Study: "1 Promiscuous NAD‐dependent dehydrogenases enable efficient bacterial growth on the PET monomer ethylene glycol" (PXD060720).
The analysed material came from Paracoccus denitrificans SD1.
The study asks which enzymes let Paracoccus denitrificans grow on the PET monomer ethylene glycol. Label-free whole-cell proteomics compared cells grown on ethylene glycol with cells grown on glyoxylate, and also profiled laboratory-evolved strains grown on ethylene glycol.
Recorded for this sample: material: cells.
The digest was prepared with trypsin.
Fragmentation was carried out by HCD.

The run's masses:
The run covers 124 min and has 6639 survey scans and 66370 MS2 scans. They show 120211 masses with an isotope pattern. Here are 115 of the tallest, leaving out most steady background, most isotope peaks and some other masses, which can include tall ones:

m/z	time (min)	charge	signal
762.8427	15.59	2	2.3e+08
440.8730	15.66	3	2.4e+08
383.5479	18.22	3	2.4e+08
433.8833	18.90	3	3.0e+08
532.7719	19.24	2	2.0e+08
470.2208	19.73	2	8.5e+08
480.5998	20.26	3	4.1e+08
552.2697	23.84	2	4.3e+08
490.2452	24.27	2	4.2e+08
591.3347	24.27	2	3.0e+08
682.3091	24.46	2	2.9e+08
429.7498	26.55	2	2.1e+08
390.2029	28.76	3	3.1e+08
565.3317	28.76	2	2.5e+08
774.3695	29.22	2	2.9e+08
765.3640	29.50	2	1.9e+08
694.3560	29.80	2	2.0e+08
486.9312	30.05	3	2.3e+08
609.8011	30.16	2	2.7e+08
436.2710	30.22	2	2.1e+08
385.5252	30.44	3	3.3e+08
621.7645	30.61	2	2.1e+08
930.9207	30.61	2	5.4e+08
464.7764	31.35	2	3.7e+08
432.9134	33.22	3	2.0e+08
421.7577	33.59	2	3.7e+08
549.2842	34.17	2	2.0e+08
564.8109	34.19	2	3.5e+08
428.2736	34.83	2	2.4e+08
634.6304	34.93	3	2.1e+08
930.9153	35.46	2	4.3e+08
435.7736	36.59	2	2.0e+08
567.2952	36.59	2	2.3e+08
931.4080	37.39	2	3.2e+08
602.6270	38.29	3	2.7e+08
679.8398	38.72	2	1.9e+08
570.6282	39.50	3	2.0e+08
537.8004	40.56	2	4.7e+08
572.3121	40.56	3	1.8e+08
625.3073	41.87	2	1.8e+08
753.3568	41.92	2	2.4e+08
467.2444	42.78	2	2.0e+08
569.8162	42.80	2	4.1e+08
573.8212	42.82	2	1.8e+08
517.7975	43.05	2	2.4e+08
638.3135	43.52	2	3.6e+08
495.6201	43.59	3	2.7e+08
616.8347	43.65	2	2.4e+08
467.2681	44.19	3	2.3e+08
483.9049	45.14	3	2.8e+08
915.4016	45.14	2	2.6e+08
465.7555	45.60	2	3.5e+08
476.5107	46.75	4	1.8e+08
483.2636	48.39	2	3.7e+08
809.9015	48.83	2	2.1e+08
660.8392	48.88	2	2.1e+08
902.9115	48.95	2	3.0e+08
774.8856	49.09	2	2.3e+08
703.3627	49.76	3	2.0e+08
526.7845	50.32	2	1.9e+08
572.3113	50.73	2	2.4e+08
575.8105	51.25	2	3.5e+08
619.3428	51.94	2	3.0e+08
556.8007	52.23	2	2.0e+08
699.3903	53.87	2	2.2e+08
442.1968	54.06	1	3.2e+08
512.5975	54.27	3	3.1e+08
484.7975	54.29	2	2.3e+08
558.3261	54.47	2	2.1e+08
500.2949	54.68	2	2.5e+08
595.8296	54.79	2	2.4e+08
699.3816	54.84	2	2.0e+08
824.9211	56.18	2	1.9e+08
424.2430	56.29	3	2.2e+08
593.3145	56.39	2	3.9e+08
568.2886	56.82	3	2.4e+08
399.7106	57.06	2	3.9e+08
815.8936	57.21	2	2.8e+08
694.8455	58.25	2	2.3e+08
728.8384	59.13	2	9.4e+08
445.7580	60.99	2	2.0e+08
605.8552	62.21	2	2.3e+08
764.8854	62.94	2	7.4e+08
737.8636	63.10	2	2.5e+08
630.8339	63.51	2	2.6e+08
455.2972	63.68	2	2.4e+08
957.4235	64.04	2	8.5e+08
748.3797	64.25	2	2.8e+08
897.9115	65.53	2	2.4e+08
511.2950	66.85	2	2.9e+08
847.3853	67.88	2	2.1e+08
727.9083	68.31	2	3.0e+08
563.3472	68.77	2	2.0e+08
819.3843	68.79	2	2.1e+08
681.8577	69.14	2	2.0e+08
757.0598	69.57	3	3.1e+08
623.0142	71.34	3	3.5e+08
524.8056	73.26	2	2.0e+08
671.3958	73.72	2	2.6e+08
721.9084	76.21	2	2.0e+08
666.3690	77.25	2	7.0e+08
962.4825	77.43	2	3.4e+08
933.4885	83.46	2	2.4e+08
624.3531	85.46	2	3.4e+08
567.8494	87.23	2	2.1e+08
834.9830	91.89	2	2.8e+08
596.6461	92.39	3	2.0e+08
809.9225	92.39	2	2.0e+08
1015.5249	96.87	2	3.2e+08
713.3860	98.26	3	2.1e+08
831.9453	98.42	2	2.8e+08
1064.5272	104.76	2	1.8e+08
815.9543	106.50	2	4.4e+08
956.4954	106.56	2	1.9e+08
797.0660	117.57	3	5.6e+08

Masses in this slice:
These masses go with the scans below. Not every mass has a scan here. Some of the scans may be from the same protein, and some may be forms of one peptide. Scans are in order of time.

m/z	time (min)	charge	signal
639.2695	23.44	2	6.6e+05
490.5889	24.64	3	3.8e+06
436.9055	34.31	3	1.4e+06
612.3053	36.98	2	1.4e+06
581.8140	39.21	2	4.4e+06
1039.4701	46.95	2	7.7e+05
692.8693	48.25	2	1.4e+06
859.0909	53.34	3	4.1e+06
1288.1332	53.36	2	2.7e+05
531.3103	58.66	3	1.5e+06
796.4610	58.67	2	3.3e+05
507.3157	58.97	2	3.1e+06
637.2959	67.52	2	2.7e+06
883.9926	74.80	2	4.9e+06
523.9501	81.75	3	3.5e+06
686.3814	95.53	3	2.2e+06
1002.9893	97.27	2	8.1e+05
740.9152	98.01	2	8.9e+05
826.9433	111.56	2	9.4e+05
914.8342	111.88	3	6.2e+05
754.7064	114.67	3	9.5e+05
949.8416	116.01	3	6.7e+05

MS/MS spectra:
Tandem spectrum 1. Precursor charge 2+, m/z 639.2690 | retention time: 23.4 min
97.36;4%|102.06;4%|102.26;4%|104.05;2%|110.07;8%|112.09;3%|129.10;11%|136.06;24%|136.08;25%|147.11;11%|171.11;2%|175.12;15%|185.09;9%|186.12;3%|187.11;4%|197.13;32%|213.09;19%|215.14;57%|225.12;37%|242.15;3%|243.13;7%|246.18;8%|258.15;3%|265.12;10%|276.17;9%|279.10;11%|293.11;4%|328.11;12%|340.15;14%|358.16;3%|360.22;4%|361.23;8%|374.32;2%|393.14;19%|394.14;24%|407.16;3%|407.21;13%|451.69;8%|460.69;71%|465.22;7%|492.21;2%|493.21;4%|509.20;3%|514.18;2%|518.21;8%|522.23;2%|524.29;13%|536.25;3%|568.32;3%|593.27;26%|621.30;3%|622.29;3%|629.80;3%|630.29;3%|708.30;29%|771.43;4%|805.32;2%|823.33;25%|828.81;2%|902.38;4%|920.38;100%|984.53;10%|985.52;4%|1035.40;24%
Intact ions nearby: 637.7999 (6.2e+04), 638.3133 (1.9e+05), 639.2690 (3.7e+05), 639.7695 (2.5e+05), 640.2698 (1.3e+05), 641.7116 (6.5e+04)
Peak annotations: 175.12 [y1 +R], 276.17 [y2 +T], 407.21 [y3 +M], 536.25 [y4 +E], 593.27 [y5 +G], 708.30 [y6 +D], 823.33 [y7 +D], 920.38 [y8 +P], 460.69 [y8++], 1035.40 [y9 +D], 518.21 [y9++], 243.13 [b2 +EL], 358.16 [b3 +D], 805.32 [y7-H2O], 902.38 [y8-H2O], 451.69 [y8-H2O++], 509.20 [y9-H2O++], 225.12 [b2-H2O], 340.15 [b3-H2O], 102.06 [a1], 215.14 [a2], 185.09 [internal-DP-CO], 213.09 [internal-DP], 328.11 [internal-DPD], 514.18 [internal-PDDGE], 104.05 [immonium M], 112.09 [immonium R-NH3]
ID: ELDPDDGEMTR
Confidence: almost certain

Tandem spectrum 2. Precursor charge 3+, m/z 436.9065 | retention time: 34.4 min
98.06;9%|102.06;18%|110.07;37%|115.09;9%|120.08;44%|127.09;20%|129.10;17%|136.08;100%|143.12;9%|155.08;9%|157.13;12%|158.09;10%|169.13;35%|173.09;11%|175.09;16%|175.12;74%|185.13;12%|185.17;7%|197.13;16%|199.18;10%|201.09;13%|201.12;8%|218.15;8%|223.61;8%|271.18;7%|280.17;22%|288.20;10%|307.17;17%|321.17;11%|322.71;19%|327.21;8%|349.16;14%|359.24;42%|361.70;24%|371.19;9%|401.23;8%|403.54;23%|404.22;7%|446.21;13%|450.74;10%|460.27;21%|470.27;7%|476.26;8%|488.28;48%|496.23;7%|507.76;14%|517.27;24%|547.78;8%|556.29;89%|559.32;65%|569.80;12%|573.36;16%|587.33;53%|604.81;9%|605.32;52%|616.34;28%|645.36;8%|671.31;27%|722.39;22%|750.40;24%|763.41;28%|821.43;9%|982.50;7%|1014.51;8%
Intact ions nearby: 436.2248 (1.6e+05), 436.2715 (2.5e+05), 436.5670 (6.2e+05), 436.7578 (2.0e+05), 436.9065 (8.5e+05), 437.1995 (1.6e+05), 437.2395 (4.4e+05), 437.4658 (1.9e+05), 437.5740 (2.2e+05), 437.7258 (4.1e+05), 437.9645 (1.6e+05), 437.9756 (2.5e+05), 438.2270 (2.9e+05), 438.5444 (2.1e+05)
Peak annotations: 175.12 [y1 +R], 288.20 [y2 +L], 359.24 [y3 +A], 488.28 [y4 +E], 559.32 [y5 +A], 982.50 [y8 +PYY], 569.80 [y9++ +R], 605.32 [y10++ +A], 327.21 [b3 +VAR], 587.33 [b5 +PY], 750.40 [b6 +Y], 821.43 [b7 +A], 158.09 [y1-NH3], 271.18 [y2-NH3], 470.27 [y4-H2O], 143.12 [a2], 157.13 [internal-AL-CO], 173.09 [internal-AE-CO], 185.13 [internal-AL], 201.09 [internal-AE], 102.06 [immonium E], 136.08 [immonium Y]
ID: VARPYYAEALR
Confidence: almost certain

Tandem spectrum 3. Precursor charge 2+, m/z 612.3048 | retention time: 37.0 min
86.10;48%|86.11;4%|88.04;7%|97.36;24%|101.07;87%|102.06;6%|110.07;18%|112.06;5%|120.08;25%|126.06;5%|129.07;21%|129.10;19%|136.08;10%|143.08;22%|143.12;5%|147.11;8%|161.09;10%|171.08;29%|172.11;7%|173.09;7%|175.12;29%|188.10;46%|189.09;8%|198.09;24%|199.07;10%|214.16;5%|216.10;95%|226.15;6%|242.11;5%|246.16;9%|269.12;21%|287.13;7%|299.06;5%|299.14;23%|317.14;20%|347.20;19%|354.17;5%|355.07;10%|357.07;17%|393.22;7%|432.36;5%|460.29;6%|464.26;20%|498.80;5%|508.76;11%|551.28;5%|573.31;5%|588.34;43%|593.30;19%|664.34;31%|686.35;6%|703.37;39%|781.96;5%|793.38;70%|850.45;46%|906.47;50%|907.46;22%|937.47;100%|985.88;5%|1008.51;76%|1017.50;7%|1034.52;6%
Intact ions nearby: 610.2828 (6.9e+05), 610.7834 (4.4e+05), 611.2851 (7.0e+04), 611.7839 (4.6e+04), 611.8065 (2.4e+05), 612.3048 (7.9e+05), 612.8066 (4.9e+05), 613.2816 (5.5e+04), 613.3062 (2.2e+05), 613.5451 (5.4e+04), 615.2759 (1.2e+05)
Peak annotations: 175.12 [y1 +R], 246.16 [y2 +A], 347.20 [y3 +T], 460.29 [y4 +L], 588.34 [y5 +Q], 703.37 [y6 +D], 850.45 [y7 +F], 937.47 [y8 +S], 1008.51 [y9 +A], 216.10 [b2 +NT], 287.13 [b3 +A], 686.35 [y6-NH3], 198.09 [b2-H2O], 199.07 [b2-NH3], 269.12 [b3-H2O], 188.10 [a2], 173.09 [internal-TA], 86.10 [immonium L/I], 88.04 [immonium D], 101.07 [immonium Q], 120.08 [immonium F]
ID: NTASFDQLTAR
Confidence: almost certain

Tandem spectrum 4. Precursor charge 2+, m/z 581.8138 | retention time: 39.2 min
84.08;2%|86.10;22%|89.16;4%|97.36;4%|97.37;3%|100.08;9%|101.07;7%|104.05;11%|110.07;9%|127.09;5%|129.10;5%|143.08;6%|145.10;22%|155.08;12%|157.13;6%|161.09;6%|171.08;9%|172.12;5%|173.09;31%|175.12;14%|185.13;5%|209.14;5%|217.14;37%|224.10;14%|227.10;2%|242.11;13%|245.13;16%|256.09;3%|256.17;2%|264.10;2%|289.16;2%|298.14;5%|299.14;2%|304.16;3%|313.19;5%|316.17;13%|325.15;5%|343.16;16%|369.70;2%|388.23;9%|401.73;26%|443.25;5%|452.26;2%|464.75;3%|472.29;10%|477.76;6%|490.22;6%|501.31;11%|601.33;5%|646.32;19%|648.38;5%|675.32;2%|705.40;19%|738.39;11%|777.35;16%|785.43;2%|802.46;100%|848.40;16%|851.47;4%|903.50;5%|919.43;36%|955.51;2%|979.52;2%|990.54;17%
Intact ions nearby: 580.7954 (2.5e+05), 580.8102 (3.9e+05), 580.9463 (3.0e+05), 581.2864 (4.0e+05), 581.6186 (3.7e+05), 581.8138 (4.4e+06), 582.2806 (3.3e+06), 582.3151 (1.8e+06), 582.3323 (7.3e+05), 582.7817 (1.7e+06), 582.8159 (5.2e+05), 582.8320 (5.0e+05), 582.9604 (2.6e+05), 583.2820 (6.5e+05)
Peak annotations: 175.12 [y1 +R], 289.16 [y2 +N], 388.23 [y3 +V], 501.31 [y4 +I], 648.38 [y5 +F], 705.40 [y6 +G], 802.46 [y7 +P], 401.73 [y7++], 903.50 [y8 +T], 452.26 [y8++], 990.54 [y9 +S], 173.09 [b2 +AT], 785.43 [y7-NH3], 443.25 [y8-H2O++], 155.08 [b2-H2O], 242.11 [b3-H2O], 343.16 [b4-H2O], 145.10 [a2], 86.10 [immonium L/I]
ID: ATSTPGFIVNR
Confidence: almost certain
Probable second peptide in the scan: MLAAMGVGEER [z=2] - 245.13 [b2], 304.16 [y2], 490.22 [y4], 646.32 [y6], 777.35 [y7], 848.40 [y8], 919.43 [y9]

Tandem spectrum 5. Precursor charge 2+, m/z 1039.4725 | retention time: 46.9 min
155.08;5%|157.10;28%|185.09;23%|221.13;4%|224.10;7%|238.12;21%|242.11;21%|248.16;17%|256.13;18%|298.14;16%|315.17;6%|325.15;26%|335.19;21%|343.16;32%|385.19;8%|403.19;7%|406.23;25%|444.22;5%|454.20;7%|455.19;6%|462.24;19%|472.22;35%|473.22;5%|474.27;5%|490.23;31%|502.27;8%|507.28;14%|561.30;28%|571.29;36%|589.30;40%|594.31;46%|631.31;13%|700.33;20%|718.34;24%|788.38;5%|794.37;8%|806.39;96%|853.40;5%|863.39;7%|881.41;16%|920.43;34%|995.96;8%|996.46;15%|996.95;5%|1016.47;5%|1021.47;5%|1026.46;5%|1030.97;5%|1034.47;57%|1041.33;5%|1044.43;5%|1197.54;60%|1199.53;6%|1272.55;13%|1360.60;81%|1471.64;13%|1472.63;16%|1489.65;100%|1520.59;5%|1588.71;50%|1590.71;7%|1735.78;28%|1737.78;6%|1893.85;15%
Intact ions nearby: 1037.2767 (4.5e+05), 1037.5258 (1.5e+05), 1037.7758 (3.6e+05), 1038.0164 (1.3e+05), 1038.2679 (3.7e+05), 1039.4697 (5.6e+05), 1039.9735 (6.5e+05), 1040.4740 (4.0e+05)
Peak annotations: 248.16 [y2 +TK], 335.19 [y3 +S], 406.23 [y4 +A], 507.28 [y5 +T], 594.31 [y6 +S], 806.39 [y8 +PD], 920.43 [y9 +N], 1034.47 [y10 +N], 1197.54 [y11 +Y], 1360.60 [y12 +Y], 1489.65 [y13 +E], 1588.71 [y14 +V], 1735.78 [y15 +F], 1893.85 [y17 +GT], 995.96 [y18++ +P], 185.09 [b2 +SP], 242.11 [b3 +G], 343.16 [b4 +T], 490.23 [b5 +F], 589.30 [b6 +V], 718.34 [b7 +E], 881.41 [b8 +Y], 1272.55 [b11 +YNN], 788.38 [y8-H2O], 1016.47 [y10-H2O], 1471.64 [y13-H2O], 1472.63 [y13-NH3], 224.10 [b3-H2O], 325.15 [b4-H2O], 472.22 [b5-H2O], 571.29 [b6-H2O], 700.33 [b7-H2O], 863.39 [b8-H2O], 1026.46 [b9-H2O], 157.10 [a2], 315.17 [a4], 462.24 [a5], 561.30 [a6], 1030.97 [precursor-NH3++], 155.08 [internal-PG], 238.12 [internal-PGT-H2O], 256.13 [internal-PGT], 403.19 [internal-PGTF], 502.27 [internal-PGTFV], 631.31 [internal-PGTFVE], 996.46 [y18++ isotope]
ID: SPGTFVEYYNNPDSTASTK
Confidence: almost certain

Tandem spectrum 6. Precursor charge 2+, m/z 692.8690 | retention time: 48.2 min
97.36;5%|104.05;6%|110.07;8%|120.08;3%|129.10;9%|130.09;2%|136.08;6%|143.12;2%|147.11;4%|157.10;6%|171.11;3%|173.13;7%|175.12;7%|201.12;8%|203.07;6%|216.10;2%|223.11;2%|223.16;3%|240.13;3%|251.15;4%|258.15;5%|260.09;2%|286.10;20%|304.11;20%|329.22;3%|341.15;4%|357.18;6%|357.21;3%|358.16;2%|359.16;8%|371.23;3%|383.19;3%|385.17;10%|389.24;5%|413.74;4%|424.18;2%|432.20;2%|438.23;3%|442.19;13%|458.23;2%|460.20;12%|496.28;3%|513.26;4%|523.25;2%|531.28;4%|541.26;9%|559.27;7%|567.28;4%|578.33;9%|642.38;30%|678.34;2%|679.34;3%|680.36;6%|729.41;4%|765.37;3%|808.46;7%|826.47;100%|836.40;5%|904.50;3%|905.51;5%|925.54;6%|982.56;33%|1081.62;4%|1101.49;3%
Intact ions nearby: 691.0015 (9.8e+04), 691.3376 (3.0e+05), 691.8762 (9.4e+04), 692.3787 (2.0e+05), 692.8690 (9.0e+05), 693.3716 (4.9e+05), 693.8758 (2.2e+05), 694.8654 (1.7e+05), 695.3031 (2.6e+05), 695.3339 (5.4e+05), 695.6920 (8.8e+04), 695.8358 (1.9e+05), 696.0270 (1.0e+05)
Peak annotations: 147.11 [y1 +K], 389.24 [y3 +EL], 642.38 [y6 +PGV], 729.41 [y7 +S], 826.47 [y8 +P], 413.74 [y8++], 925.54 [y9 +V], 982.56 [y10 +G], 1081.62 [y11 +V], 203.07 [b2 +SD], 304.11 [b3 +T], 460.20 [b5 +VG], 559.27 [b6 +V], 129.10 [y1-H2O], 130.09 [y1-NH3], 371.23 [y3-H2O], 808.46 [y8-H2O], 286.10 [b3-H2O], 385.17 [b4-H2O], 442.19 [b5-H2O], 541.26 [b6-H2O], 531.28 [a6], 157.10 [internal-VG], 173.13 [internal-TV-CO], 201.12 [internal-TV], 240.13 [internal-TVG-H2O], 258.15 [internal-TVG], 357.21 [internal-TVGV], 383.19 [internal-PGVE], 438.23 [internal-PSPGV], 567.28 [internal-PSPGVE]
ID: SDTVGVPSPGVELK
Confidence: almost certain

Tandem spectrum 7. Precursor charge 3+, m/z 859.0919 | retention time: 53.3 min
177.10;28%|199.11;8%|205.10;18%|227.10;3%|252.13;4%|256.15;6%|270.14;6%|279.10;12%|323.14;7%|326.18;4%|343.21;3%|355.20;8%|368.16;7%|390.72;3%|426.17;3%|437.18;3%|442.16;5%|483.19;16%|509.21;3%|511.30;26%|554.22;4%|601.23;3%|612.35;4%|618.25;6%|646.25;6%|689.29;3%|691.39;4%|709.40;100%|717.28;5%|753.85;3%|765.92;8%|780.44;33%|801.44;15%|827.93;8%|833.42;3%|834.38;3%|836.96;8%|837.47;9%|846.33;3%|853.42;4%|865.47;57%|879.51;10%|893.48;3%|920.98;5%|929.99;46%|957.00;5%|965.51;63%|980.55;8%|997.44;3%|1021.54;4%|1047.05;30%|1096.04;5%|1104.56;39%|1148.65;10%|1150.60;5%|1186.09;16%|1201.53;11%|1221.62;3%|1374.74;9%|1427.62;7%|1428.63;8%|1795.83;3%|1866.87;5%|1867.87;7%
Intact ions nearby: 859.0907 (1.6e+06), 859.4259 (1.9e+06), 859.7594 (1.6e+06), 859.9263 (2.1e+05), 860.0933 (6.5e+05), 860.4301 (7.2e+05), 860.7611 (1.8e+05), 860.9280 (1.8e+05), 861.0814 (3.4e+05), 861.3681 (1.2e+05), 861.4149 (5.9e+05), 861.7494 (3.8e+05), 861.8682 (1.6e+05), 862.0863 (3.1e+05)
Peak annotations: 343.21 [y3 +PAR], 511.30 [y5 +PA], 256.15 [y5++], 612.35 [y6 +T], 709.40 [y7 +P], 355.20 [y7++], 780.44 [y8 +A], 390.72 [y8++], 879.51 [y9 +V], 980.55 [y10 +T], 1148.65 [y12 +PA], 1374.74 [y14 +PE], 765.92 [y15++ +R], 801.44 [y16++ +A], 836.96 [y17++ +A], 865.47 [y18++ +G], 929.99 [y19++ +E], 965.51 [y20++ +A], 1047.05 [y21++ +Y], 1104.56 [y22++ +D], 1186.09 [y23++ +Y], 205.10 [b2 +GF], 368.16 [b3 +Y], 483.19 [b4 +D], 646.25 [b5 +Y], 717.28 [b6 +A], 846.33 [b7 +E], 1201.53 [b11], 1427.62 [b13 +PE], 1795.83 [b17], 1866.87 [b18 +A], 326.18 [y3-NH3], 691.39 [y7-H2O], 920.98 [y19-H2O++], 957.00 [y20-NH3++], 1096.04 [y22-NH3++], 177.10 [a2], 618.25 [a5], 689.29 [a6], 853.42 [precursor-NH3+++], 199.11 [internal-PT], 227.10 [internal-PE], 252.13 [internal-PAT-H2O], 270.14 [internal-PAT], 279.10 [internal-YD], 426.17 [internal-FYD], 442.16 [internal-YDY], 837.47 [y17++ isotope], 1428.63 [b13 isotope], 1867.87 [b18 isotope]
ID: GFYDYAEGAARPEPATVAPTPAPAR
Confidence: almost certain

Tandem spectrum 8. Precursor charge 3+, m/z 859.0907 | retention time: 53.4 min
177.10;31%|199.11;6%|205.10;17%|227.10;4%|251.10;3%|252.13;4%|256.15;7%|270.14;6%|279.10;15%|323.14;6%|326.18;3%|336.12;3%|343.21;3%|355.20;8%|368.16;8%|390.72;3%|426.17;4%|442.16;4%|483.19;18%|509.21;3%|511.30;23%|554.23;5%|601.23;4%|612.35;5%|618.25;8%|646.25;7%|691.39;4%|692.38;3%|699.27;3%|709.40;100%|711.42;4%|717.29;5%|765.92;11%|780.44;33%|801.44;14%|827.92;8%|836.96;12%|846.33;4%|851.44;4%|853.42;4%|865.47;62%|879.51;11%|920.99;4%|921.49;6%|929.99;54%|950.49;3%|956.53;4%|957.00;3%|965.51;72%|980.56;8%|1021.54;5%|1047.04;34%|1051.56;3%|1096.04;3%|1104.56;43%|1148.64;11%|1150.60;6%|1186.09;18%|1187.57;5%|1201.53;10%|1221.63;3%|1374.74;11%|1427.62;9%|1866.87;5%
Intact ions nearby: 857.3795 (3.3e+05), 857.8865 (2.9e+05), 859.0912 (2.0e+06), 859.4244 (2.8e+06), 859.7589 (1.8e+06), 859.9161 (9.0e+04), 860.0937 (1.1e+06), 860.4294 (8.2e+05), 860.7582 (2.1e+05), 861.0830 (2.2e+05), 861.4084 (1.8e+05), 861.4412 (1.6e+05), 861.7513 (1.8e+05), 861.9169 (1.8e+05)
The same precursor as scan 7 and at about the same time. Shared peaks include scan 7's y16++, y17++, y18++, y19++, y20++, y21++, y22++ and y23++.
Peak annotations: 343.21 [y3 +PAR], 511.30 [y5 +PA], 256.15 [y5++], 612.35 [y6 +T], 709.40 [y7 +P], 355.20 [y7++], 780.44 [y8 +A], 390.72 [y8++], 879.51 [y9 +V], 980.56 [y10 +T], 1148.64 [y12 +PA], 1374.74 [y14 +PE], 765.92 [y15++ +R], 801.44 [y16++ +A], 836.96 [y17++ +A], 865.47 [y18++ +G], 929.99 [y19++ +E], 965.51 [y20++ +A], 1047.04 [y21++ +Y], 1104.56 [y22++ +D], 1186.09 [y23++ +Y], 205.10 [b2 +GF], 368.16 [b3 +Y], 483.19 [b4 +D], 646.25 [b5 +Y], 717.29 [b6 +A], 846.33 [b7 +E], 1201.53 [b11], 1427.62 [b13 +PE], 1866.87 [b18], 326.18 [y3-NH3], 691.39 [y7-H2O], 692.38 [y7-NH3], 920.99 [y19-H2O++], 957.00 [y20-NH3++], 1096.04 [y22-NH3++], 699.27 [b6-H2O], 177.10 [a2], 618.25 [a5], 853.42 [precursor-NH3+++], 199.11 [internal-PT], 227.10 [internal-PE], 251.10 [internal-YD-CO], 252.13 [internal-PAT-H2O], 270.14 [internal-PAT], 279.10 [internal-YD], 426.17 [internal-FYD], 442.16 [internal-YDY], 921.49 [y19-H2O++ isotope]
ID: GFYDYAEGAARPEPATVAPTPAPAR
Confidence: almost certain

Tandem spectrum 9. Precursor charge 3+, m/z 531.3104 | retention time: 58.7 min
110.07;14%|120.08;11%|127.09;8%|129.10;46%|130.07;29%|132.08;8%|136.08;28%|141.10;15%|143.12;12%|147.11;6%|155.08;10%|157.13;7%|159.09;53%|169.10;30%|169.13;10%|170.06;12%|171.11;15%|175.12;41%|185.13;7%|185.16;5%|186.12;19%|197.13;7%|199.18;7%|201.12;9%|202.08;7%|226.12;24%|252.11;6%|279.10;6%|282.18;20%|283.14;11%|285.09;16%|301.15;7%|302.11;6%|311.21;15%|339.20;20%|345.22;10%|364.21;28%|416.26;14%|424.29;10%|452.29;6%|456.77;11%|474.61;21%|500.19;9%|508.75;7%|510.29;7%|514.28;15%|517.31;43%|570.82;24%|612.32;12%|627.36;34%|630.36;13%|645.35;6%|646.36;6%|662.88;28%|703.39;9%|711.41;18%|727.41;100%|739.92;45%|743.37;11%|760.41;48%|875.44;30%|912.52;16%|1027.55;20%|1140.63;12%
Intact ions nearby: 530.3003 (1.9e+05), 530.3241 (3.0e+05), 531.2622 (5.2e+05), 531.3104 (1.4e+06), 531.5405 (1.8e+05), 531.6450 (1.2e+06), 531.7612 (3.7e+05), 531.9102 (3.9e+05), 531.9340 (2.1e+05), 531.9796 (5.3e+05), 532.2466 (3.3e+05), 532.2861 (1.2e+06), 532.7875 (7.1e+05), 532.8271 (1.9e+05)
Peak annotations: 175.12 [y1 +R], 630.36 [y6], 727.41 [y7 +P], 364.21 [y7++], 912.52 [y9 +GK], 456.77 [y9++], 1027.55 [y10 +D], 514.28 [y10++], 1140.63 [y11 +L], 570.82 [y11++], 627.36 [y12++ +L], 662.88 [y13++ +A], 711.41 [y14++ +P], 474.61 [y14+++], 739.92 [y15++ +G], 171.11 [b2 +IG], 339.20 [b4 +PA], 452.29 [b5 +L], 143.12 [a2], 311.21 [a4], 424.29 [a5], 226.12 [internal-GPA], 282.18 [internal-PAL], 301.15 [internal-DGK], 510.29 [internal-PALLD]
ID: IGPALLDGKPVGALDR
Confidence: almost certain

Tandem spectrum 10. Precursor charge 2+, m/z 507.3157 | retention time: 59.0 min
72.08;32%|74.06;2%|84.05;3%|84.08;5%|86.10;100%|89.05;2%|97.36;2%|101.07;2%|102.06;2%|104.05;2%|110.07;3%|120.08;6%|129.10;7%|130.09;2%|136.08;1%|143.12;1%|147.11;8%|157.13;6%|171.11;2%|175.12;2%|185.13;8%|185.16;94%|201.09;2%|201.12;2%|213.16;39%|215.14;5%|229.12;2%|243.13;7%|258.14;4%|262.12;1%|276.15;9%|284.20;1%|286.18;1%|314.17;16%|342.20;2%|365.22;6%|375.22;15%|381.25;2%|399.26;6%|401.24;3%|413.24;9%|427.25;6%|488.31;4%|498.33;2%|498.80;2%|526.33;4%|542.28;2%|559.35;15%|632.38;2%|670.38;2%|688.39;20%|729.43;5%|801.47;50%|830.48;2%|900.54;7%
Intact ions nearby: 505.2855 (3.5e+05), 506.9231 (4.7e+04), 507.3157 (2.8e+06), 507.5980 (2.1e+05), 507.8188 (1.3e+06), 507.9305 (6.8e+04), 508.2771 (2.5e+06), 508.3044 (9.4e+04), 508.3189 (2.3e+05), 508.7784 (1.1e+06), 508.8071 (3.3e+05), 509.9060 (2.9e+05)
Peak annotations: 147.11 [y1 +K], 276.15 [y2 +E], 375.22 [y3 +V], 488.31 [y4 +I], 559.35 [y5 +A], 688.39 [y6 +E], 801.47 [y7 +I], 401.24 [y7++], 900.54 [y8 +V], 213.16 [b2 +LV], 526.33 [b5 +IEA], 129.10 [y1-H2O], 130.09 [y1-NH3], 258.14 [y2-H2O], 670.38 [y6-H2O], 185.16 [a2], 498.33 [a5], 498.80 [precursor-NH3++], 157.13 [internal-AI-CO], 185.13 [internal-AI], 201.09 [internal-EA], 201.12 [internal-VE-CO], 215.14 [internal-IE-CO], 229.12 [internal-VE], 243.13 [internal-IE], 284.20 [internal-AIV], 314.17 [internal-IEA], 342.20 [internal-VIE], 413.24 [internal-VIEA], 427.25 [internal-IEAI], 72.08 [immonium V], 84.05 [immonium E-H2O], 84.08 [immonium K-NH3], 86.10 [immonium L/I], 102.06 [immonium E]
ID: LVIEAIVEK
Confidence: almost certain

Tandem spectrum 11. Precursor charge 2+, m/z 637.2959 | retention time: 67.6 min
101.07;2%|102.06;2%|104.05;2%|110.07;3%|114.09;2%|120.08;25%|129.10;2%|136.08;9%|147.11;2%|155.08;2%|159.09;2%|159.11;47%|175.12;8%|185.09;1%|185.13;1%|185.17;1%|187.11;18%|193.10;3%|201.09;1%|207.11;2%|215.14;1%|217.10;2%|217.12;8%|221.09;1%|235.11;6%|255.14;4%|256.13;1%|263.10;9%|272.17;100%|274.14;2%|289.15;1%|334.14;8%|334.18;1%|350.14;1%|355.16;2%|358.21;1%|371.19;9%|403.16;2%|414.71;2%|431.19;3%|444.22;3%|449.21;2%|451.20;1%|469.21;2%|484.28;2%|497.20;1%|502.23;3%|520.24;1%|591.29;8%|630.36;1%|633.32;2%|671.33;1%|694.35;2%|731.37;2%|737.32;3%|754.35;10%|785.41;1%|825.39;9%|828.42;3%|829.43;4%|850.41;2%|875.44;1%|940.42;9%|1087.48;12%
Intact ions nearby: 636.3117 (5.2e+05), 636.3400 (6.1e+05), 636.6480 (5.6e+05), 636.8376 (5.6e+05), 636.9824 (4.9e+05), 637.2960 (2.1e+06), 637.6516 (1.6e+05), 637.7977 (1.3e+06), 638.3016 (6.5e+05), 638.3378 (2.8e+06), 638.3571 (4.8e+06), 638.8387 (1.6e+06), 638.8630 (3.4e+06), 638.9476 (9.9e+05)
Peak annotations: 175.12 [y1 +R], 272.17 [y2 +P], 444.22 [y4 +GD], 591.29 [y5 +F], 754.35 [y6 +Y], 825.39 [y7 +A], 940.42 [y8 +D], 1087.48 [y9 +F], 187.11 [b2 +SV], 334.18 [b3 +F], 449.21 [b4 +D], 520.24 [b5 +A], 255.14 [y2-NH3], 737.32 [y6-NH3], 431.19 [b4-H2O], 502.23 [b5-H2O], 159.11 [a2], 207.11 [internal-AY-CO], 235.11 [internal-AY], 263.10 [internal-FD], 334.14 [internal-FDA], 350.14 [internal-DAY], 497.20 [internal-FDAY], 120.08 [immonium F], 136.08 [immonium Y]
ID: SVFDAYFGDPR
Confidence: almost certain

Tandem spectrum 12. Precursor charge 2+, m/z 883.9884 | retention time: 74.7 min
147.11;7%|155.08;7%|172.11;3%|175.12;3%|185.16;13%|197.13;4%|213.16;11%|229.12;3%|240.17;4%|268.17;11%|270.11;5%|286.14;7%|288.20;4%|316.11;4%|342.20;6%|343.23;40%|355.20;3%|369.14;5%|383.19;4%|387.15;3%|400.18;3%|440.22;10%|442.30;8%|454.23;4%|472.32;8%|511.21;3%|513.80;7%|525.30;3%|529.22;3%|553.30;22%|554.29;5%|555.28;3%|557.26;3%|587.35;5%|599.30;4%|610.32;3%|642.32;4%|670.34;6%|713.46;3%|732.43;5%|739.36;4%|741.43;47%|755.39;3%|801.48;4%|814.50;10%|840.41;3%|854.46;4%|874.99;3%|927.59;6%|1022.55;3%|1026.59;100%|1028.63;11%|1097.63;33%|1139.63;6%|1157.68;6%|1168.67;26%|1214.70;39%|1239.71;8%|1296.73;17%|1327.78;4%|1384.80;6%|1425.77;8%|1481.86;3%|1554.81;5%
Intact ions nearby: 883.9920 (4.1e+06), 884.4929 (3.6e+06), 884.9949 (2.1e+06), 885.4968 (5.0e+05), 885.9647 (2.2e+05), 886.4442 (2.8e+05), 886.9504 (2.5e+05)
Peak annotations: 175.12 [y1 +R], 288.20 [y2 +L], 472.32 [y4 +AI], 587.35 [y5 +D], 801.48 [y7 +TI], 1026.59 [y9 +PQ], 513.80 [y9++], 1097.63 [y10 +A], 1168.67 [y11 +A], 1239.71 [y12 +A], 1296.73 [y13 +G], 1425.77 [y14 +E], 1554.81 [y15 +E], 213.16 [b2 +LV], 342.20 [b3 +E], 599.30 [b6 +EGA], 670.34 [b7 +A], 185.16 [a2], 229.12 [internal-VE], 316.11 [internal-EEG], 387.15 [internal-EEGA], 555.28 [internal-PQTID]
ID: LVEEGAAAPQTIDAILR
Confidence: almost certain
Probable second peptide in the scan: IGDPGIGETLTATVVPVK [z=2] - 147.11 [y1], 286.14 [b3], 343.23 [y3], 383.19 [b4], 442.30 [y4], 553.30 [b6], 610.32 [b7], 739.36 [b8], 814.50 [y8], 840.41 [b9], 927.59 [y9], 1028.63 [y10], 1157.68 [y11], 1214.70 [y12], 1327.78 [y13], 1384.80 [y14], 1481.86 [y15]

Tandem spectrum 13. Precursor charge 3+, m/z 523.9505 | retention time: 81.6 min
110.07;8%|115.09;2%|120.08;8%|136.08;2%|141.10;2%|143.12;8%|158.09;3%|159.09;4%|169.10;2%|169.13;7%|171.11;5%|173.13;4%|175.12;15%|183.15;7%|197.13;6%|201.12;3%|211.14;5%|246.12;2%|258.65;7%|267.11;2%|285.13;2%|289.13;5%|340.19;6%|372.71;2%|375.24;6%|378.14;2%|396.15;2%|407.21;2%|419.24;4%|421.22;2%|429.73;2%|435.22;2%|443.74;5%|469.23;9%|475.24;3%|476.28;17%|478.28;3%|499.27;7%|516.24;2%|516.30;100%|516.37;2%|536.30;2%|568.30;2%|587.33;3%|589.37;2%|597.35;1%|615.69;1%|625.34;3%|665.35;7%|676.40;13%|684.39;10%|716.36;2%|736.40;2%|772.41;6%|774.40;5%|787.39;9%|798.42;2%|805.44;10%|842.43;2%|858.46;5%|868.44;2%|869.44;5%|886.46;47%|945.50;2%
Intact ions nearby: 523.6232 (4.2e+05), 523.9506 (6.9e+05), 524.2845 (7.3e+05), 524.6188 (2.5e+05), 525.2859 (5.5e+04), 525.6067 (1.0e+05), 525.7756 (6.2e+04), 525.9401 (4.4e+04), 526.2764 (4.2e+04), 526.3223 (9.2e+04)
Peak annotations: 175.12 [y1 +R], 419.24 [y3 +LM], 516.30 [y4 +P], 258.65 [y4++], 587.33 [y5 +A], 684.39 [y6 +P], 798.42 [y7 +N], 945.50 [y8 +F], 171.11 [b2 +VA], 478.28 [b5 +GLH], 625.34 [b6 +F], 772.41 [b7 +F], 886.46 [b8 +N], 443.74 [b8++], 158.09 [y1-NH3], 289.13 [y2-NH3], 499.27 [y4-NH3], 868.44 [b8-H2O], 869.44 [b8-NH3], 435.22 [b8-NH3++], 143.12 [a2], 597.35 [a6], 858.46 [a8], 141.10 [internal-PA-CO], 169.10 [internal-PA], 183.15 [internal-PL-CO], 211.14 [internal-PL], 285.13 [internal-HF], 110.07 [immonium H], 120.08 [immonium F]
ID: VAGLHFFNPAPLMR
Confidence: almost certain

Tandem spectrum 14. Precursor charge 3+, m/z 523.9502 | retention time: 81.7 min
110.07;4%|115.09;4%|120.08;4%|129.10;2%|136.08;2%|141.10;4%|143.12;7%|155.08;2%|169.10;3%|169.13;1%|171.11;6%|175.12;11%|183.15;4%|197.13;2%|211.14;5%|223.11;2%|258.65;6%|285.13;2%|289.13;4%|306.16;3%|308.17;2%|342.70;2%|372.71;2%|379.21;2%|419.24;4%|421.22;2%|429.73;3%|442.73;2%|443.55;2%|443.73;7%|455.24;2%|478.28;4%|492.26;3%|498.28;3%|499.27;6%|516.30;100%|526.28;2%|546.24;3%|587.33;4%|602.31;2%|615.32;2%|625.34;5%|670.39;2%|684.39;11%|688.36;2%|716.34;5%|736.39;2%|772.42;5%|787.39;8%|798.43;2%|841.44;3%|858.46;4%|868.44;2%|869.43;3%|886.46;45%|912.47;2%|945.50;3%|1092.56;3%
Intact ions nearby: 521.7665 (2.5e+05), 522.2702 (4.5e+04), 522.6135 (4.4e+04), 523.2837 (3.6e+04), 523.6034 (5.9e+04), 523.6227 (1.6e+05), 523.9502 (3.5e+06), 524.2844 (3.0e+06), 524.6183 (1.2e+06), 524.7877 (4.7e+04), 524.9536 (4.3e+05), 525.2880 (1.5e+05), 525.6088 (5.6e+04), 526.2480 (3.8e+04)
The same precursor as scan 13 and at about the same time. The peaks in common include that scan's y1, y3, y4, y4++, y5, y6, y7 and y8.
Peak annotations: 175.12 [y1 +R], 306.16 [y2 +M], 419.24 [y3 +L], 516.30 [y4 +P], 258.65 [y4++], 587.33 [y5 +A], 684.39 [y6 +P], 342.70 [y6++], 798.43 [y7 +N], 945.50 [y8 +F], 1092.56 [y9 +F], 615.32 [y10++ +H], 171.11 [b2 +VA], 478.28 [b5 +GLH], 625.34 [b6 +F], 772.42 [b7 +F], 886.46 [b8 +N], 443.73 [b8++], 492.26 [b9++ +P], 289.13 [y2-NH3], 498.28 [y4-H2O], 499.27 [y4-NH3], 868.44 [b8-H2O], 869.43 [b8-NH3], 143.12 [a2], 858.46 [a8], 141.10 [internal-PA-CO], 169.10 [internal-PA], 183.15 [internal-PL-CO], 211.14 [internal-PL], 285.13 [internal-HF], 308.17 [internal-GLH], 379.21 [internal-AGLH], 455.24 [internal-GLHF], 546.24 [internal-HFFN], 110.07 [immonium H], 120.08 [immonium F]
ID: VAGLHFFNPAPLMR
Confidence: almost certain

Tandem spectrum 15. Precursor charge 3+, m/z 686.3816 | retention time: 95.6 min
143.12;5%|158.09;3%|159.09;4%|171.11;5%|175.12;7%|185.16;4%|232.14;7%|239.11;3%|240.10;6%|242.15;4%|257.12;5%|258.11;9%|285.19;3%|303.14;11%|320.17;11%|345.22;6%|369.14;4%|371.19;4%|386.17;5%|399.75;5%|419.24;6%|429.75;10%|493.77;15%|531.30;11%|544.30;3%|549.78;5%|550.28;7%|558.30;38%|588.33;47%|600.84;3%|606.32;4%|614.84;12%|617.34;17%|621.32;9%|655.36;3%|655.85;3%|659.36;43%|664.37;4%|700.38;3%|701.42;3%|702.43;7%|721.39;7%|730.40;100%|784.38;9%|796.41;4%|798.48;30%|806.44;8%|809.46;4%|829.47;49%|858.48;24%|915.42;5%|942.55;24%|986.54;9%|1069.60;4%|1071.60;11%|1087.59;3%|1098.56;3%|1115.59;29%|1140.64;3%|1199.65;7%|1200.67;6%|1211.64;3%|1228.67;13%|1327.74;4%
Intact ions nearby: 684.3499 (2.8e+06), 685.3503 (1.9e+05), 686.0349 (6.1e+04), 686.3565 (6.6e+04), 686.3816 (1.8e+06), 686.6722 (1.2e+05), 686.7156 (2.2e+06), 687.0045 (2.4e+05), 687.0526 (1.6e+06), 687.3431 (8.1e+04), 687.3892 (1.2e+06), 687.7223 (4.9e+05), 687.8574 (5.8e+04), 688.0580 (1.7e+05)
Peak annotations: 175.12 [y1 +R], 232.14 [y2 +G], 345.22 [y3 +L], 531.30 [y4 +W], 588.33 [y5 +G], 659.36 [y6 +A], 730.40 [y7 +A], 829.47 [y8 +V], 942.55 [y9 +L], 1071.60 [y10 +E], 1199.65 [y11 +Q], 320.17 [b2 +YR], 617.34 [b5 +PSL], 858.48 [b7 +IQ], 429.75 [b7++], 986.54 [b8 +Q], 493.77 [b8++], 1115.59 [b9 +E], 558.30 [b9++], 1228.67 [b10 +L], 614.84 [b10++], 1327.74 [b11 +V], 664.37 [b11++], 158.09 [y1-NH3], 303.14 [b2-NH3], 1098.56 [b9-NH3], 549.78 [b9-NH3++], 1211.64 [b10-NH3], 606.32 [b10-NH3++], 655.85 [b11-NH3++], 1087.59 [a9], 1200.67 [a10], 143.12 [internal-VA-CO], 171.11 [internal-VA], 240.10 [internal-QE-H2O], 242.15 [internal-IQ], 257.12 [internal-QQ], 258.11 [internal-QE], 371.19 [internal-QEL], 386.17 [internal-QQE], 159.09 [immonium W]
ID: YRPSLIQQELVAAGWLGR
Confidence: almost certain
Probable second peptide in the scan: AAGIEPPAVLAGDVPTLAQLR [z=3] - 798.48 [y7], 806.44 [b9], 1069.60 [y10], 1140.64 [y11]

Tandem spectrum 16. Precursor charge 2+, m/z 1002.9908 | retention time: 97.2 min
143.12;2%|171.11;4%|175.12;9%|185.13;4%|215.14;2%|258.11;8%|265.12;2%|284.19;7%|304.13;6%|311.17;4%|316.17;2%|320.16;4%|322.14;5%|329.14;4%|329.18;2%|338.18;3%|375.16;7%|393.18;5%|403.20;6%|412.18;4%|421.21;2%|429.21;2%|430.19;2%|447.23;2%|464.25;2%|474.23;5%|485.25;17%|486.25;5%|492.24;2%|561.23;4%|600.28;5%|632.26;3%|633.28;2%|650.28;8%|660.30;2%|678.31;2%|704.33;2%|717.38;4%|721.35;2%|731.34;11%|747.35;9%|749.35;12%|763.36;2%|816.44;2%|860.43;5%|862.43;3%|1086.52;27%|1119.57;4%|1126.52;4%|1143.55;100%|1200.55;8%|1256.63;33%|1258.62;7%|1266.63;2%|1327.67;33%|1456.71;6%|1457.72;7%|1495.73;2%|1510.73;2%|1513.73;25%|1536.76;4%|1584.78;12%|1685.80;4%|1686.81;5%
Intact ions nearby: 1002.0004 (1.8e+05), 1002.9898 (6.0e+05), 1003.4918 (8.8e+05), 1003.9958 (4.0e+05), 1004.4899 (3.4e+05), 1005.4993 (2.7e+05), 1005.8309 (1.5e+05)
Peak annotations: 175.12 [y1 +R], 338.18 [y2 +Y], 485.25 [y3 +F], 600.28 [y4 +D], 747.35 [y5 +F], 860.43 [y6 +I], 1086.52 [y8 +PE], 1143.55 [y9 +G], 1256.63 [y10 +I], 1327.67 [y11 +A], 1456.71 [y12 +E], 1513.73 [y13 +G], 1584.78 [y14 +A], 1685.80 [y15 +T], 320.16 [b3 +VGY], 421.21 [b4 +T], 492.24 [b5 +A], 678.31 [b7 +GE], 749.35 [b8 +A], 862.43 [b9 +I], 1126.52 [y9-NH3], 1495.73 [y13-H2O], 403.20 [b4-H2O], 474.23 [b5-H2O], 660.30 [b7-H2O], 731.34 [b8-H2O], 464.25 [a5], 721.35 [a8], 143.12 [internal-IG-CO], 171.11 [internal-IG], 185.13 [internal-AI], 258.11 [internal-AGE], 265.12 [internal-YT], 304.13 [internal-GYT-H2O], 322.14 [internal-GYT], 329.14 [internal-AGEA], 393.18 [internal-GYTA], 1457.72 [y12 isotope], 1686.81 [y15 isotope]
ID: VGYTAGEAIGPEIFDFYR
Confidence: almost certain

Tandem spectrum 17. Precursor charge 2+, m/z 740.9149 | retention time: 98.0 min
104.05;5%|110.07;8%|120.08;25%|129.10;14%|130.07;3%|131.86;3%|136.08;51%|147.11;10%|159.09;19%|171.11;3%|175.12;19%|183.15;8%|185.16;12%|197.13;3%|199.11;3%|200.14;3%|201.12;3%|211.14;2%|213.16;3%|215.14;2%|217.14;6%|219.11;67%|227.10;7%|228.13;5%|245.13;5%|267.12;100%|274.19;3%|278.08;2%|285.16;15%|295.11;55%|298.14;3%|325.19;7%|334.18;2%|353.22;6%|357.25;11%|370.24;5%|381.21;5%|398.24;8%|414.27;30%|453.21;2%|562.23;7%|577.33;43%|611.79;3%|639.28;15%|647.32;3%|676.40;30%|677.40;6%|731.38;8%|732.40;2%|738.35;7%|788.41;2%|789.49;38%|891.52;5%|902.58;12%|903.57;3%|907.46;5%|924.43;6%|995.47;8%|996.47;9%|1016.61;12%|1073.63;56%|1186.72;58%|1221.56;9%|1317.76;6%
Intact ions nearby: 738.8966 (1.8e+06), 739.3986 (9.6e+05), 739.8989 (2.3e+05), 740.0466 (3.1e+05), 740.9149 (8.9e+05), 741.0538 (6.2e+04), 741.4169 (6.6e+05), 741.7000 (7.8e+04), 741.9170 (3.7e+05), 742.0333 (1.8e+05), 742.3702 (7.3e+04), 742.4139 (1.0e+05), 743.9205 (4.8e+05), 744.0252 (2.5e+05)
Peak annotations: 147.11 [y1 +K], 357.25 [y3 +PL], 414.27 [y4 +G], 577.33 [y5 +Y], 676.40 [y6 +V], 789.49 [y7 +L], 902.58 [y8 +L], 1016.61 [y9 +N], 1073.63 [y10 +G], 1186.72 [y11 +L], 1317.76 [y12 +M], 295.11 [b2 +YM], 129.10 [y1-H2O], 562.23 [b5-NH3], 267.12 [a2], 732.40 [precursor-NH3++], 171.11 [internal-LG], 183.15 [internal-PL-CO], 185.16 [internal-LV-CO], 200.14 [internal-NL-CO], 211.14 [internal-PL], 213.16 [internal-LV], 217.14 [internal-ML-CO], 228.13 [internal-NL], 245.13 [internal-ML], 285.16 [internal-LGN], 398.24 [internal-LGNL], 104.05 [immonium M], 136.08 [immonium Y]
ID: YMLGNLLVYGPLK
Confidence: almost certain

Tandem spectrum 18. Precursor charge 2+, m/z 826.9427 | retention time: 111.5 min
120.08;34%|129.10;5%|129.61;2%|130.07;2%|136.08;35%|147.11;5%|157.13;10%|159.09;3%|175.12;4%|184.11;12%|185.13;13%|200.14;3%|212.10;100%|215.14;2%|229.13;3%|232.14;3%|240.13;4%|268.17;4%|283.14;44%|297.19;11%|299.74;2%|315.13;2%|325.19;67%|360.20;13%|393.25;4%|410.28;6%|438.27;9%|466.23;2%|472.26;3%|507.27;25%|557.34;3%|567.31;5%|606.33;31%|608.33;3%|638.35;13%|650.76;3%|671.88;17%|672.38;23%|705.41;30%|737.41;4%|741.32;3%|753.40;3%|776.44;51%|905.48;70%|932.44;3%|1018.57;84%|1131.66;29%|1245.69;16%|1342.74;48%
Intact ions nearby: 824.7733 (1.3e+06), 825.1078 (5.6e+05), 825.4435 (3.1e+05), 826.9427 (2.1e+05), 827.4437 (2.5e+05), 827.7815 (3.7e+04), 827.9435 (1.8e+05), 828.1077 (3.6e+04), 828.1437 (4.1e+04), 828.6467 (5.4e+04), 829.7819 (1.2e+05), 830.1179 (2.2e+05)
Peak annotations: 175.12 [y1 +R], 232.14 [y2 +G], 360.20 [y4 +GA], 507.27 [y5 +F], 606.33 [y6 +V], 705.41 [y7 +V], 776.44 [y8 +A], 905.48 [y9 +E], 1018.57 [y10 +L], 1131.66 [y11 +I], 1245.69 [y12 +N], 1342.74 [y13 +P], 671.88 [y13++], 753.40 [y14++ +Y], 283.14 [a2], 184.11 [internal-PN-CO], 212.10 [internal-PN], 325.19 [internal-PNI], 438.27 [internal-PNIL], 567.31 [internal-PNILE], 638.35 [internal-PNILEA], 120.08 [immonium F], 136.08 [immonium Y], 672.38 [y13++ isotope]
ID: FYPNILEAVVFGAGR
Confidence: almost certain

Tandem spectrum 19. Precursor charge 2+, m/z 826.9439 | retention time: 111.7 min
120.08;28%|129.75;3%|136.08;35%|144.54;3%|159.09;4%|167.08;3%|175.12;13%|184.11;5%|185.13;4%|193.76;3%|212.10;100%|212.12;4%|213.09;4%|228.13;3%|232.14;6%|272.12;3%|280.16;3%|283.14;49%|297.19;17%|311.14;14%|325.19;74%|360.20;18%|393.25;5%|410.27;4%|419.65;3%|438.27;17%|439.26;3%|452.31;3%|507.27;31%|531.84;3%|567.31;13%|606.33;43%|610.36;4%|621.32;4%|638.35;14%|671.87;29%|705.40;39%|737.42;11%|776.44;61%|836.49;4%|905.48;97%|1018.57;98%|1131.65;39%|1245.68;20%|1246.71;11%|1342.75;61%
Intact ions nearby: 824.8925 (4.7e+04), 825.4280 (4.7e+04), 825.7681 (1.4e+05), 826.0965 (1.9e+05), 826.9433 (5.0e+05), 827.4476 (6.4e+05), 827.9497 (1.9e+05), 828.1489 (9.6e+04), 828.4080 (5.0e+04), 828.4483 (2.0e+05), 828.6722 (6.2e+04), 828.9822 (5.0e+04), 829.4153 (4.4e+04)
The same precursor as scan 18 and at about the same time. The peaks in common include scan 18's y7, y8, y9, y10, y11, y12, y13 and y13++.
Peak annotations: 175.12 [y1 +R], 232.14 [y2 +G], 360.20 [y4 +GA], 507.27 [y5 +F], 606.33 [y6 +V], 705.40 [y7 +V], 776.44 [y8 +A], 905.48 [y9 +E], 1018.57 [y10 +L], 1131.65 [y11 +I], 1245.68 [y12 +N], 1342.75 [y13 +P], 671.87 [y13++], 311.14 [b2 +FY], 283.14 [a2], 184.11 [internal-PN-CO], 212.10 [internal-PN], 228.13 [internal-NI], 325.19 [internal-PNI], 438.27 [internal-PNIL], 567.31 [internal-PNILE], 638.35 [internal-PNILEA], 120.08 [immonium F], 136.08 [immonium Y]
ID: FYPNILEAVVFGAGR
Confidence: almost certain

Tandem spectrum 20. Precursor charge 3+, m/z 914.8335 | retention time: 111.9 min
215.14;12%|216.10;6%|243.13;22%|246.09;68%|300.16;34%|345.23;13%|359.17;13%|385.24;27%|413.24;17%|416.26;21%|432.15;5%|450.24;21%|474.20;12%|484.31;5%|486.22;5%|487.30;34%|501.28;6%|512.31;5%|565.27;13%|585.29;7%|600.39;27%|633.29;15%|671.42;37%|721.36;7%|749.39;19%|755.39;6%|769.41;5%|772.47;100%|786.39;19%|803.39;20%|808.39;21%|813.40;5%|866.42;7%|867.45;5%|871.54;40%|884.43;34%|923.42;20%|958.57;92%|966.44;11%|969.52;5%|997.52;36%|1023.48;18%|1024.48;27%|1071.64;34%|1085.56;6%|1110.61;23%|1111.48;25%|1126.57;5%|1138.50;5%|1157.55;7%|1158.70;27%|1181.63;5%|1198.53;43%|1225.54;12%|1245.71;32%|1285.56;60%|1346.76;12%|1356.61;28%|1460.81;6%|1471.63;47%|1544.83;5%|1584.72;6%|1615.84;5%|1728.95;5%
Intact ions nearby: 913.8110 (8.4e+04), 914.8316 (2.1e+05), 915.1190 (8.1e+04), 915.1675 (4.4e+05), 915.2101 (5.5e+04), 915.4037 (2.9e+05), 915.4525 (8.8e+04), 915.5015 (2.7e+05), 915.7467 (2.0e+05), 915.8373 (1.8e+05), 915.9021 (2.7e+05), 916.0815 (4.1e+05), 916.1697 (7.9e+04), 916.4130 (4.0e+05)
Peak annotations: 345.23 [y3 +GLR], 416.26 [y4 +A], 487.30 [y5 +A], 600.39 [y6 +I], 671.42 [y7 +A], 772.47 [y8 +T], 871.54 [y9 +V], 958.57 [y10 +S], 1071.64 [y11 +L], 1245.71 [y13 +SS], 1346.76 [y14 +T], 1460.81 [y15 +N], 243.13 [b2 +LE], 300.16 [b3 +G], 413.24 [b4 +I], 512.31 [b5 +V], 813.40 [b8 +DDA], 884.43 [b9 +A], 997.52 [b10 +I], 1110.61 [b11 +L], 1181.63 [b12 +A], 1544.83 [y16-NH3], 1615.84 [y17-NH3], 1728.95 [y18-NH3], 866.42 [b9-H2O], 215.14 [a2], 385.24 [a4], 484.31 [a5], 216.10 [internal-TN]
ID: LEGIVDDAAILATNTSSLSVTAIAAGLR
Confidence: almost certain

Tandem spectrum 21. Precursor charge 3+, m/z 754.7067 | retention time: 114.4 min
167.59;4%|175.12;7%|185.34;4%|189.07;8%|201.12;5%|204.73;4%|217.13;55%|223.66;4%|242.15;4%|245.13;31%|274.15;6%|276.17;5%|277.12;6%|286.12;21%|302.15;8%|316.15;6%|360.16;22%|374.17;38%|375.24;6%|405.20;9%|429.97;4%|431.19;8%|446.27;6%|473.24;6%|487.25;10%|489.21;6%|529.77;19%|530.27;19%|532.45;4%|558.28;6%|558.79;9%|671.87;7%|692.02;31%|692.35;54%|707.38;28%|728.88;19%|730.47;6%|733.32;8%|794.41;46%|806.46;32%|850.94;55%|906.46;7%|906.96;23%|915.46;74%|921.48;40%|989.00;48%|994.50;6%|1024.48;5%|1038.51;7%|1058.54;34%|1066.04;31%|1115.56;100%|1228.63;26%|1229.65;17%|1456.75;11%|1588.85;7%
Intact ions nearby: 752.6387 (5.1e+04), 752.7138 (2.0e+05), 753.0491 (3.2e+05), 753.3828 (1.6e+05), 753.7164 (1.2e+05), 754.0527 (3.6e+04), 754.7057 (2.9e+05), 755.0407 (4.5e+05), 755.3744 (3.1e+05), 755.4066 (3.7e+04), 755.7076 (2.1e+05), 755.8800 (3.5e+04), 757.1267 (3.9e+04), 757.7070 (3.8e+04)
Peak annotations: 175.12 [y1 +R], 276.17 [y2 +T], 375.24 [y3 +V], 446.27 [y4 +A], 707.38 [y6 +NF], 806.46 [y7 +V], 921.48 [y8 +D], 1058.54 [y9 +H], 529.77 [y9++], 1115.56 [y10 +G], 558.28 [y10++], 1228.63 [y11 +I], 1456.75 [y13 +DL], 728.88 [y13++], 794.41 [y14++ +M], 850.94 [y15++ +L], 915.46 [y16++ +E], 989.00 [y17++ +F], 692.02 [y18+++ +P], 1066.04 [y19++ +G], 189.07 [b2 +MG], 286.12 [b3 +P], 906.46 [y16-H2O++], 906.96 [y16-NH3++], 201.12 [internal-VT], 217.13 [internal-PF-CO], 245.13 [internal-PF], 277.12 [internal-FE], 302.15 [internal-GPF], 360.16 [internal-LMD], 374.17 [internal-PFE], 431.19 [internal-GPFE], 473.24 [internal-LMDL], 487.25 [internal-PFEL], 733.32 [internal-PFELMD], 530.27 [y9++ isotope], 692.35 [y18+++ isotope]
ID: MGPFELMDLIGHDVNFAVTR
Confidence: almost certain

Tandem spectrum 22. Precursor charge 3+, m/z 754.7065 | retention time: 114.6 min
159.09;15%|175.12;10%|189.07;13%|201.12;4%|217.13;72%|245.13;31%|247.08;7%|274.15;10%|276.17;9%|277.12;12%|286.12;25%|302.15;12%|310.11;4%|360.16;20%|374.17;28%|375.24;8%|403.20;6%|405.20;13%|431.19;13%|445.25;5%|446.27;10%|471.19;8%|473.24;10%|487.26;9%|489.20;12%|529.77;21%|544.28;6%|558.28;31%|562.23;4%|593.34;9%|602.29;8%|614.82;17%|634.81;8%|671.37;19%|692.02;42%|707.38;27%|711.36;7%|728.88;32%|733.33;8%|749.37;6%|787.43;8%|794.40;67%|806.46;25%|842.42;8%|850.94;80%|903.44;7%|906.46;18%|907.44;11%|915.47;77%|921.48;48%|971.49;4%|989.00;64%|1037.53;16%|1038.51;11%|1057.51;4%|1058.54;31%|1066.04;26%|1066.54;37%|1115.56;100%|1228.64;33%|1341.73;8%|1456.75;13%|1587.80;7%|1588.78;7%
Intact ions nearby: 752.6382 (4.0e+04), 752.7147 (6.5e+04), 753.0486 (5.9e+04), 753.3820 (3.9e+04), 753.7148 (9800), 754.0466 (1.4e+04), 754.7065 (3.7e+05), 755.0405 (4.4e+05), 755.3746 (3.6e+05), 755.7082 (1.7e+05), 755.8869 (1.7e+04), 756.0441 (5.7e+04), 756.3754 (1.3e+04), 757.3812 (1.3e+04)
The same precursor as scan 21 and at about the same time. The peaks in common include that scan's y13, y13++, y14++, y15++, y16++, y17++, y18+++ and y19++.
Peak annotations: 175.12 [y1 +R], 276.17 [y2 +T], 375.24 [y3 +V], 446.27 [y4 +A], 593.34 [y5 +F], 707.38 [y6 +N], 806.46 [y7 +V], 921.48 [y8 +D], 1058.54 [y9 +H], 529.77 [y9++], 1115.56 [y10 +G], 558.28 [y10++], 1228.64 [y11 +I], 614.82 [y11++], 1341.73 [y12 +L], 671.37 [y12++], 1456.75 [y13 +D], 728.88 [y13++], 1587.80 [y14 +M], 794.40 [y14++], 850.94 [y15++ +L], 915.47 [y16++ +E], 989.00 [y17++ +F], 1037.53 [y18++ +P], 692.02 [y18+++], 1066.04 [y19++ +G], 189.07 [b2 +MG], 286.12 [b3 +P], 562.23 [b5 +FE], 842.42 [y15-NH3++], 906.46 [y16-H2O++], 201.12 [internal-VT], 217.13 [internal-PF-CO], 245.13 [internal-PF], 247.08 [internal-MD], 277.12 [internal-FE], 302.15 [internal-GPF], 310.11 [internal-GHD], 360.16 [internal-LMD], 374.17 [internal-PFE], 431.19 [internal-GPFE], 473.24 [internal-LMDL], 487.26 [internal-PFEL], 489.20 [internal-ELMD], 1066.54 [y19++ isotope]
ID: MGPFELMDLIGHDVNFAVTR
Confidence: almost certain

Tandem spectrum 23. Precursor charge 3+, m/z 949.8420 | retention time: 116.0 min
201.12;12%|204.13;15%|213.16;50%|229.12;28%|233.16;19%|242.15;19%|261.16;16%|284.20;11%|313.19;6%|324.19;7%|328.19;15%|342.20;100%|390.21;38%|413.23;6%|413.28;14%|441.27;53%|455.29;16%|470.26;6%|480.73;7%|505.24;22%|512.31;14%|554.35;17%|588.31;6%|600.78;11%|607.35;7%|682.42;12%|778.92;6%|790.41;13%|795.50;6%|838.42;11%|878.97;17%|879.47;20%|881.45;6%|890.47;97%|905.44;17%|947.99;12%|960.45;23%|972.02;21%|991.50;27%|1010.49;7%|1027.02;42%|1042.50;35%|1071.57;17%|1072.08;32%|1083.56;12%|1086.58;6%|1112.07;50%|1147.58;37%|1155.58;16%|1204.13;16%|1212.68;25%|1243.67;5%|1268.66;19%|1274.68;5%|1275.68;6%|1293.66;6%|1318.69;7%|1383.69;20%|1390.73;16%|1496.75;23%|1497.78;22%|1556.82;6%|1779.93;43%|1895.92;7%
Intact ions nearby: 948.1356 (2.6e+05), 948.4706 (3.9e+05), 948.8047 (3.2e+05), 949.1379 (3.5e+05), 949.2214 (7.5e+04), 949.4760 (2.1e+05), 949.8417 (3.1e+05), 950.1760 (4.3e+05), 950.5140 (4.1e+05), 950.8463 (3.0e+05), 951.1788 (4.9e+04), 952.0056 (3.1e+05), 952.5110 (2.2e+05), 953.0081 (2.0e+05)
Peak annotations: 204.13 [y2 +GK], 390.21 [y3 +W], 505.24 [y4 +D], 790.41 [y7 +TAL], 905.44 [y8 +D], 1042.50 [y9 +H], 1155.58 [y10 +L], 1268.66 [y11 +L], 1383.69 [y12 +D], 1779.93 [y16], 890.47 [y16++], 947.99 [y17++ +D], 991.50 [y18++ +S], 1027.02 [y19++ +A], 1083.56 [y20++ +L], 1112.07 [y21++ +G], 1147.58 [y22++ +A], 1204.13 [y23++ +I], 213.16 [b2 +LV], 342.20 [b3 +E], 441.27 [b4 +V], 554.35 [b5 +I], 682.42 [b7 +AG], 795.50 [b8 +L], 324.19 [b3-H2O], 413.28 [a4], 201.12 [internal-VE-CO], 229.12 [internal-VE], 242.15 [internal-IAG], 284.20 [internal-VIA], 313.19 [internal-AGLA], 328.19 [internal-VEV], 455.29 [internal-LDLL]
ID: LVEVIAGLASDPSVLDLLHDTALDWGK
Confidence: almost certain

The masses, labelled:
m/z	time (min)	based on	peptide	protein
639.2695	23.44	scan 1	ELDPDDGEMTR	AMP-dependent synthetase and ligase (A1AY21)
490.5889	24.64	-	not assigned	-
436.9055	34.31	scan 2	VARPYYAEALR	3-hydroxyacyl-CoA dehydrogenase (A1AYG9)
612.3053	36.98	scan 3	NTASFDQLTAR	AMP-dependent synthetase and ligase (A1AY21)
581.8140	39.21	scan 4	ATSTPGFIVNR	3-hydroxyacyl-CoA dehydrogenase (A1AYG9)
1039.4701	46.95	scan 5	SPGTFVEYYNNPDSTASTK	AMP-dependent synthetase and ligase (A1AY21)
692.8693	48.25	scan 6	SDTVGVPSPGVELK	AMP-dependent synthetase and ligase (A1AY21)
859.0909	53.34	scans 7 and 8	GFYDYAEGAARPEPATVAPTPAPAR	3-hydroxyacyl-CoA dehydrogenase (A1AYG9)
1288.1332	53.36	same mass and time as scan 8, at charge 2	GFYDYAEGAARPEPATVAPTPAPAR	3-hydroxyacyl-CoA dehydrogenase (A1AYG9)
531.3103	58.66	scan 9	IGPALLDGKPVGALDR	AMP-dependent synthetase and ligase (A1AY21)
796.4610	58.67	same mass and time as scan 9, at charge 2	IGPALLDGKPVGALDR	AMP-dependent synthetase and ligase (A1AY21)
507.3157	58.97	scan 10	LVIEAIVEK	3-hydroxyacyl-CoA dehydrogenase (A1AYG9)
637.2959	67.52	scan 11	SVFDAYFGDPR	3-hydroxyacyl-CoA dehydrogenase (A1AYG9)
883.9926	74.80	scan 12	LVEEGAAAPQTIDAILR	3-hydroxyacyl-CoA dehydrogenase (A1AYG9)
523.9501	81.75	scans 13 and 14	VAGLHFFNPAPLMR	3-hydroxyacyl-CoA dehydrogenase (A1AYG9)
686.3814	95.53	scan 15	YRPSLIQQELVAAGWLGR	3-hydroxyacyl-CoA dehydrogenase (A1AYG9)
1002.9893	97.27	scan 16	VGYTAGEAIGPEIFDFYR	AMP-dependent synthetase and ligase (A1AY21)
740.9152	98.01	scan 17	YMLGNLLVYGPLK	AMP-dependent synthetase and ligase (A1AY21)
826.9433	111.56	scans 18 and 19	FYPNILEAVVFGAGR	AMP-dependent synthetase and ligase (A1AY21)
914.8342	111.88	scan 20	LEGIVDDAAILATNTSSLSVTAIAAGLR	3-hydroxyacyl-CoA dehydrogenase (A1AYG9)
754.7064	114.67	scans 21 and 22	MGPFELMDLIGHDVNFAVTR	3-hydroxyacyl-CoA dehydrogenase (A1AYG9)
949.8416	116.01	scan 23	LVEVIAGLASDPSVLDLLHDTALDWGK	3-hydroxyacyl-CoA dehydrogenase (A1AYG9)

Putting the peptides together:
- Scans 1, 3, 5, 6, 9, 16, 17, 18 and 19: 8 peptides of AMP-dependent synthetase and ligase (Pden_0048, A1AY21). These scans cover residues 219-229, 318-333, 336-348, 358-375, 404-417, 428-446, 496-510 and 582-592 of its 658 residues.
- Scans 2, 4, 7, 8, 10, 11, 12, 13, 14, 15, 20, 21, 22 and 23: 11 peptides of 3-hydroxyacyl-CoA dehydrogenase (Pden_0197, A1AYG9). These scans cover residues 89-97, 108-135, 140-180, 185-223, 230-278 and 283-307 of its 509 residues.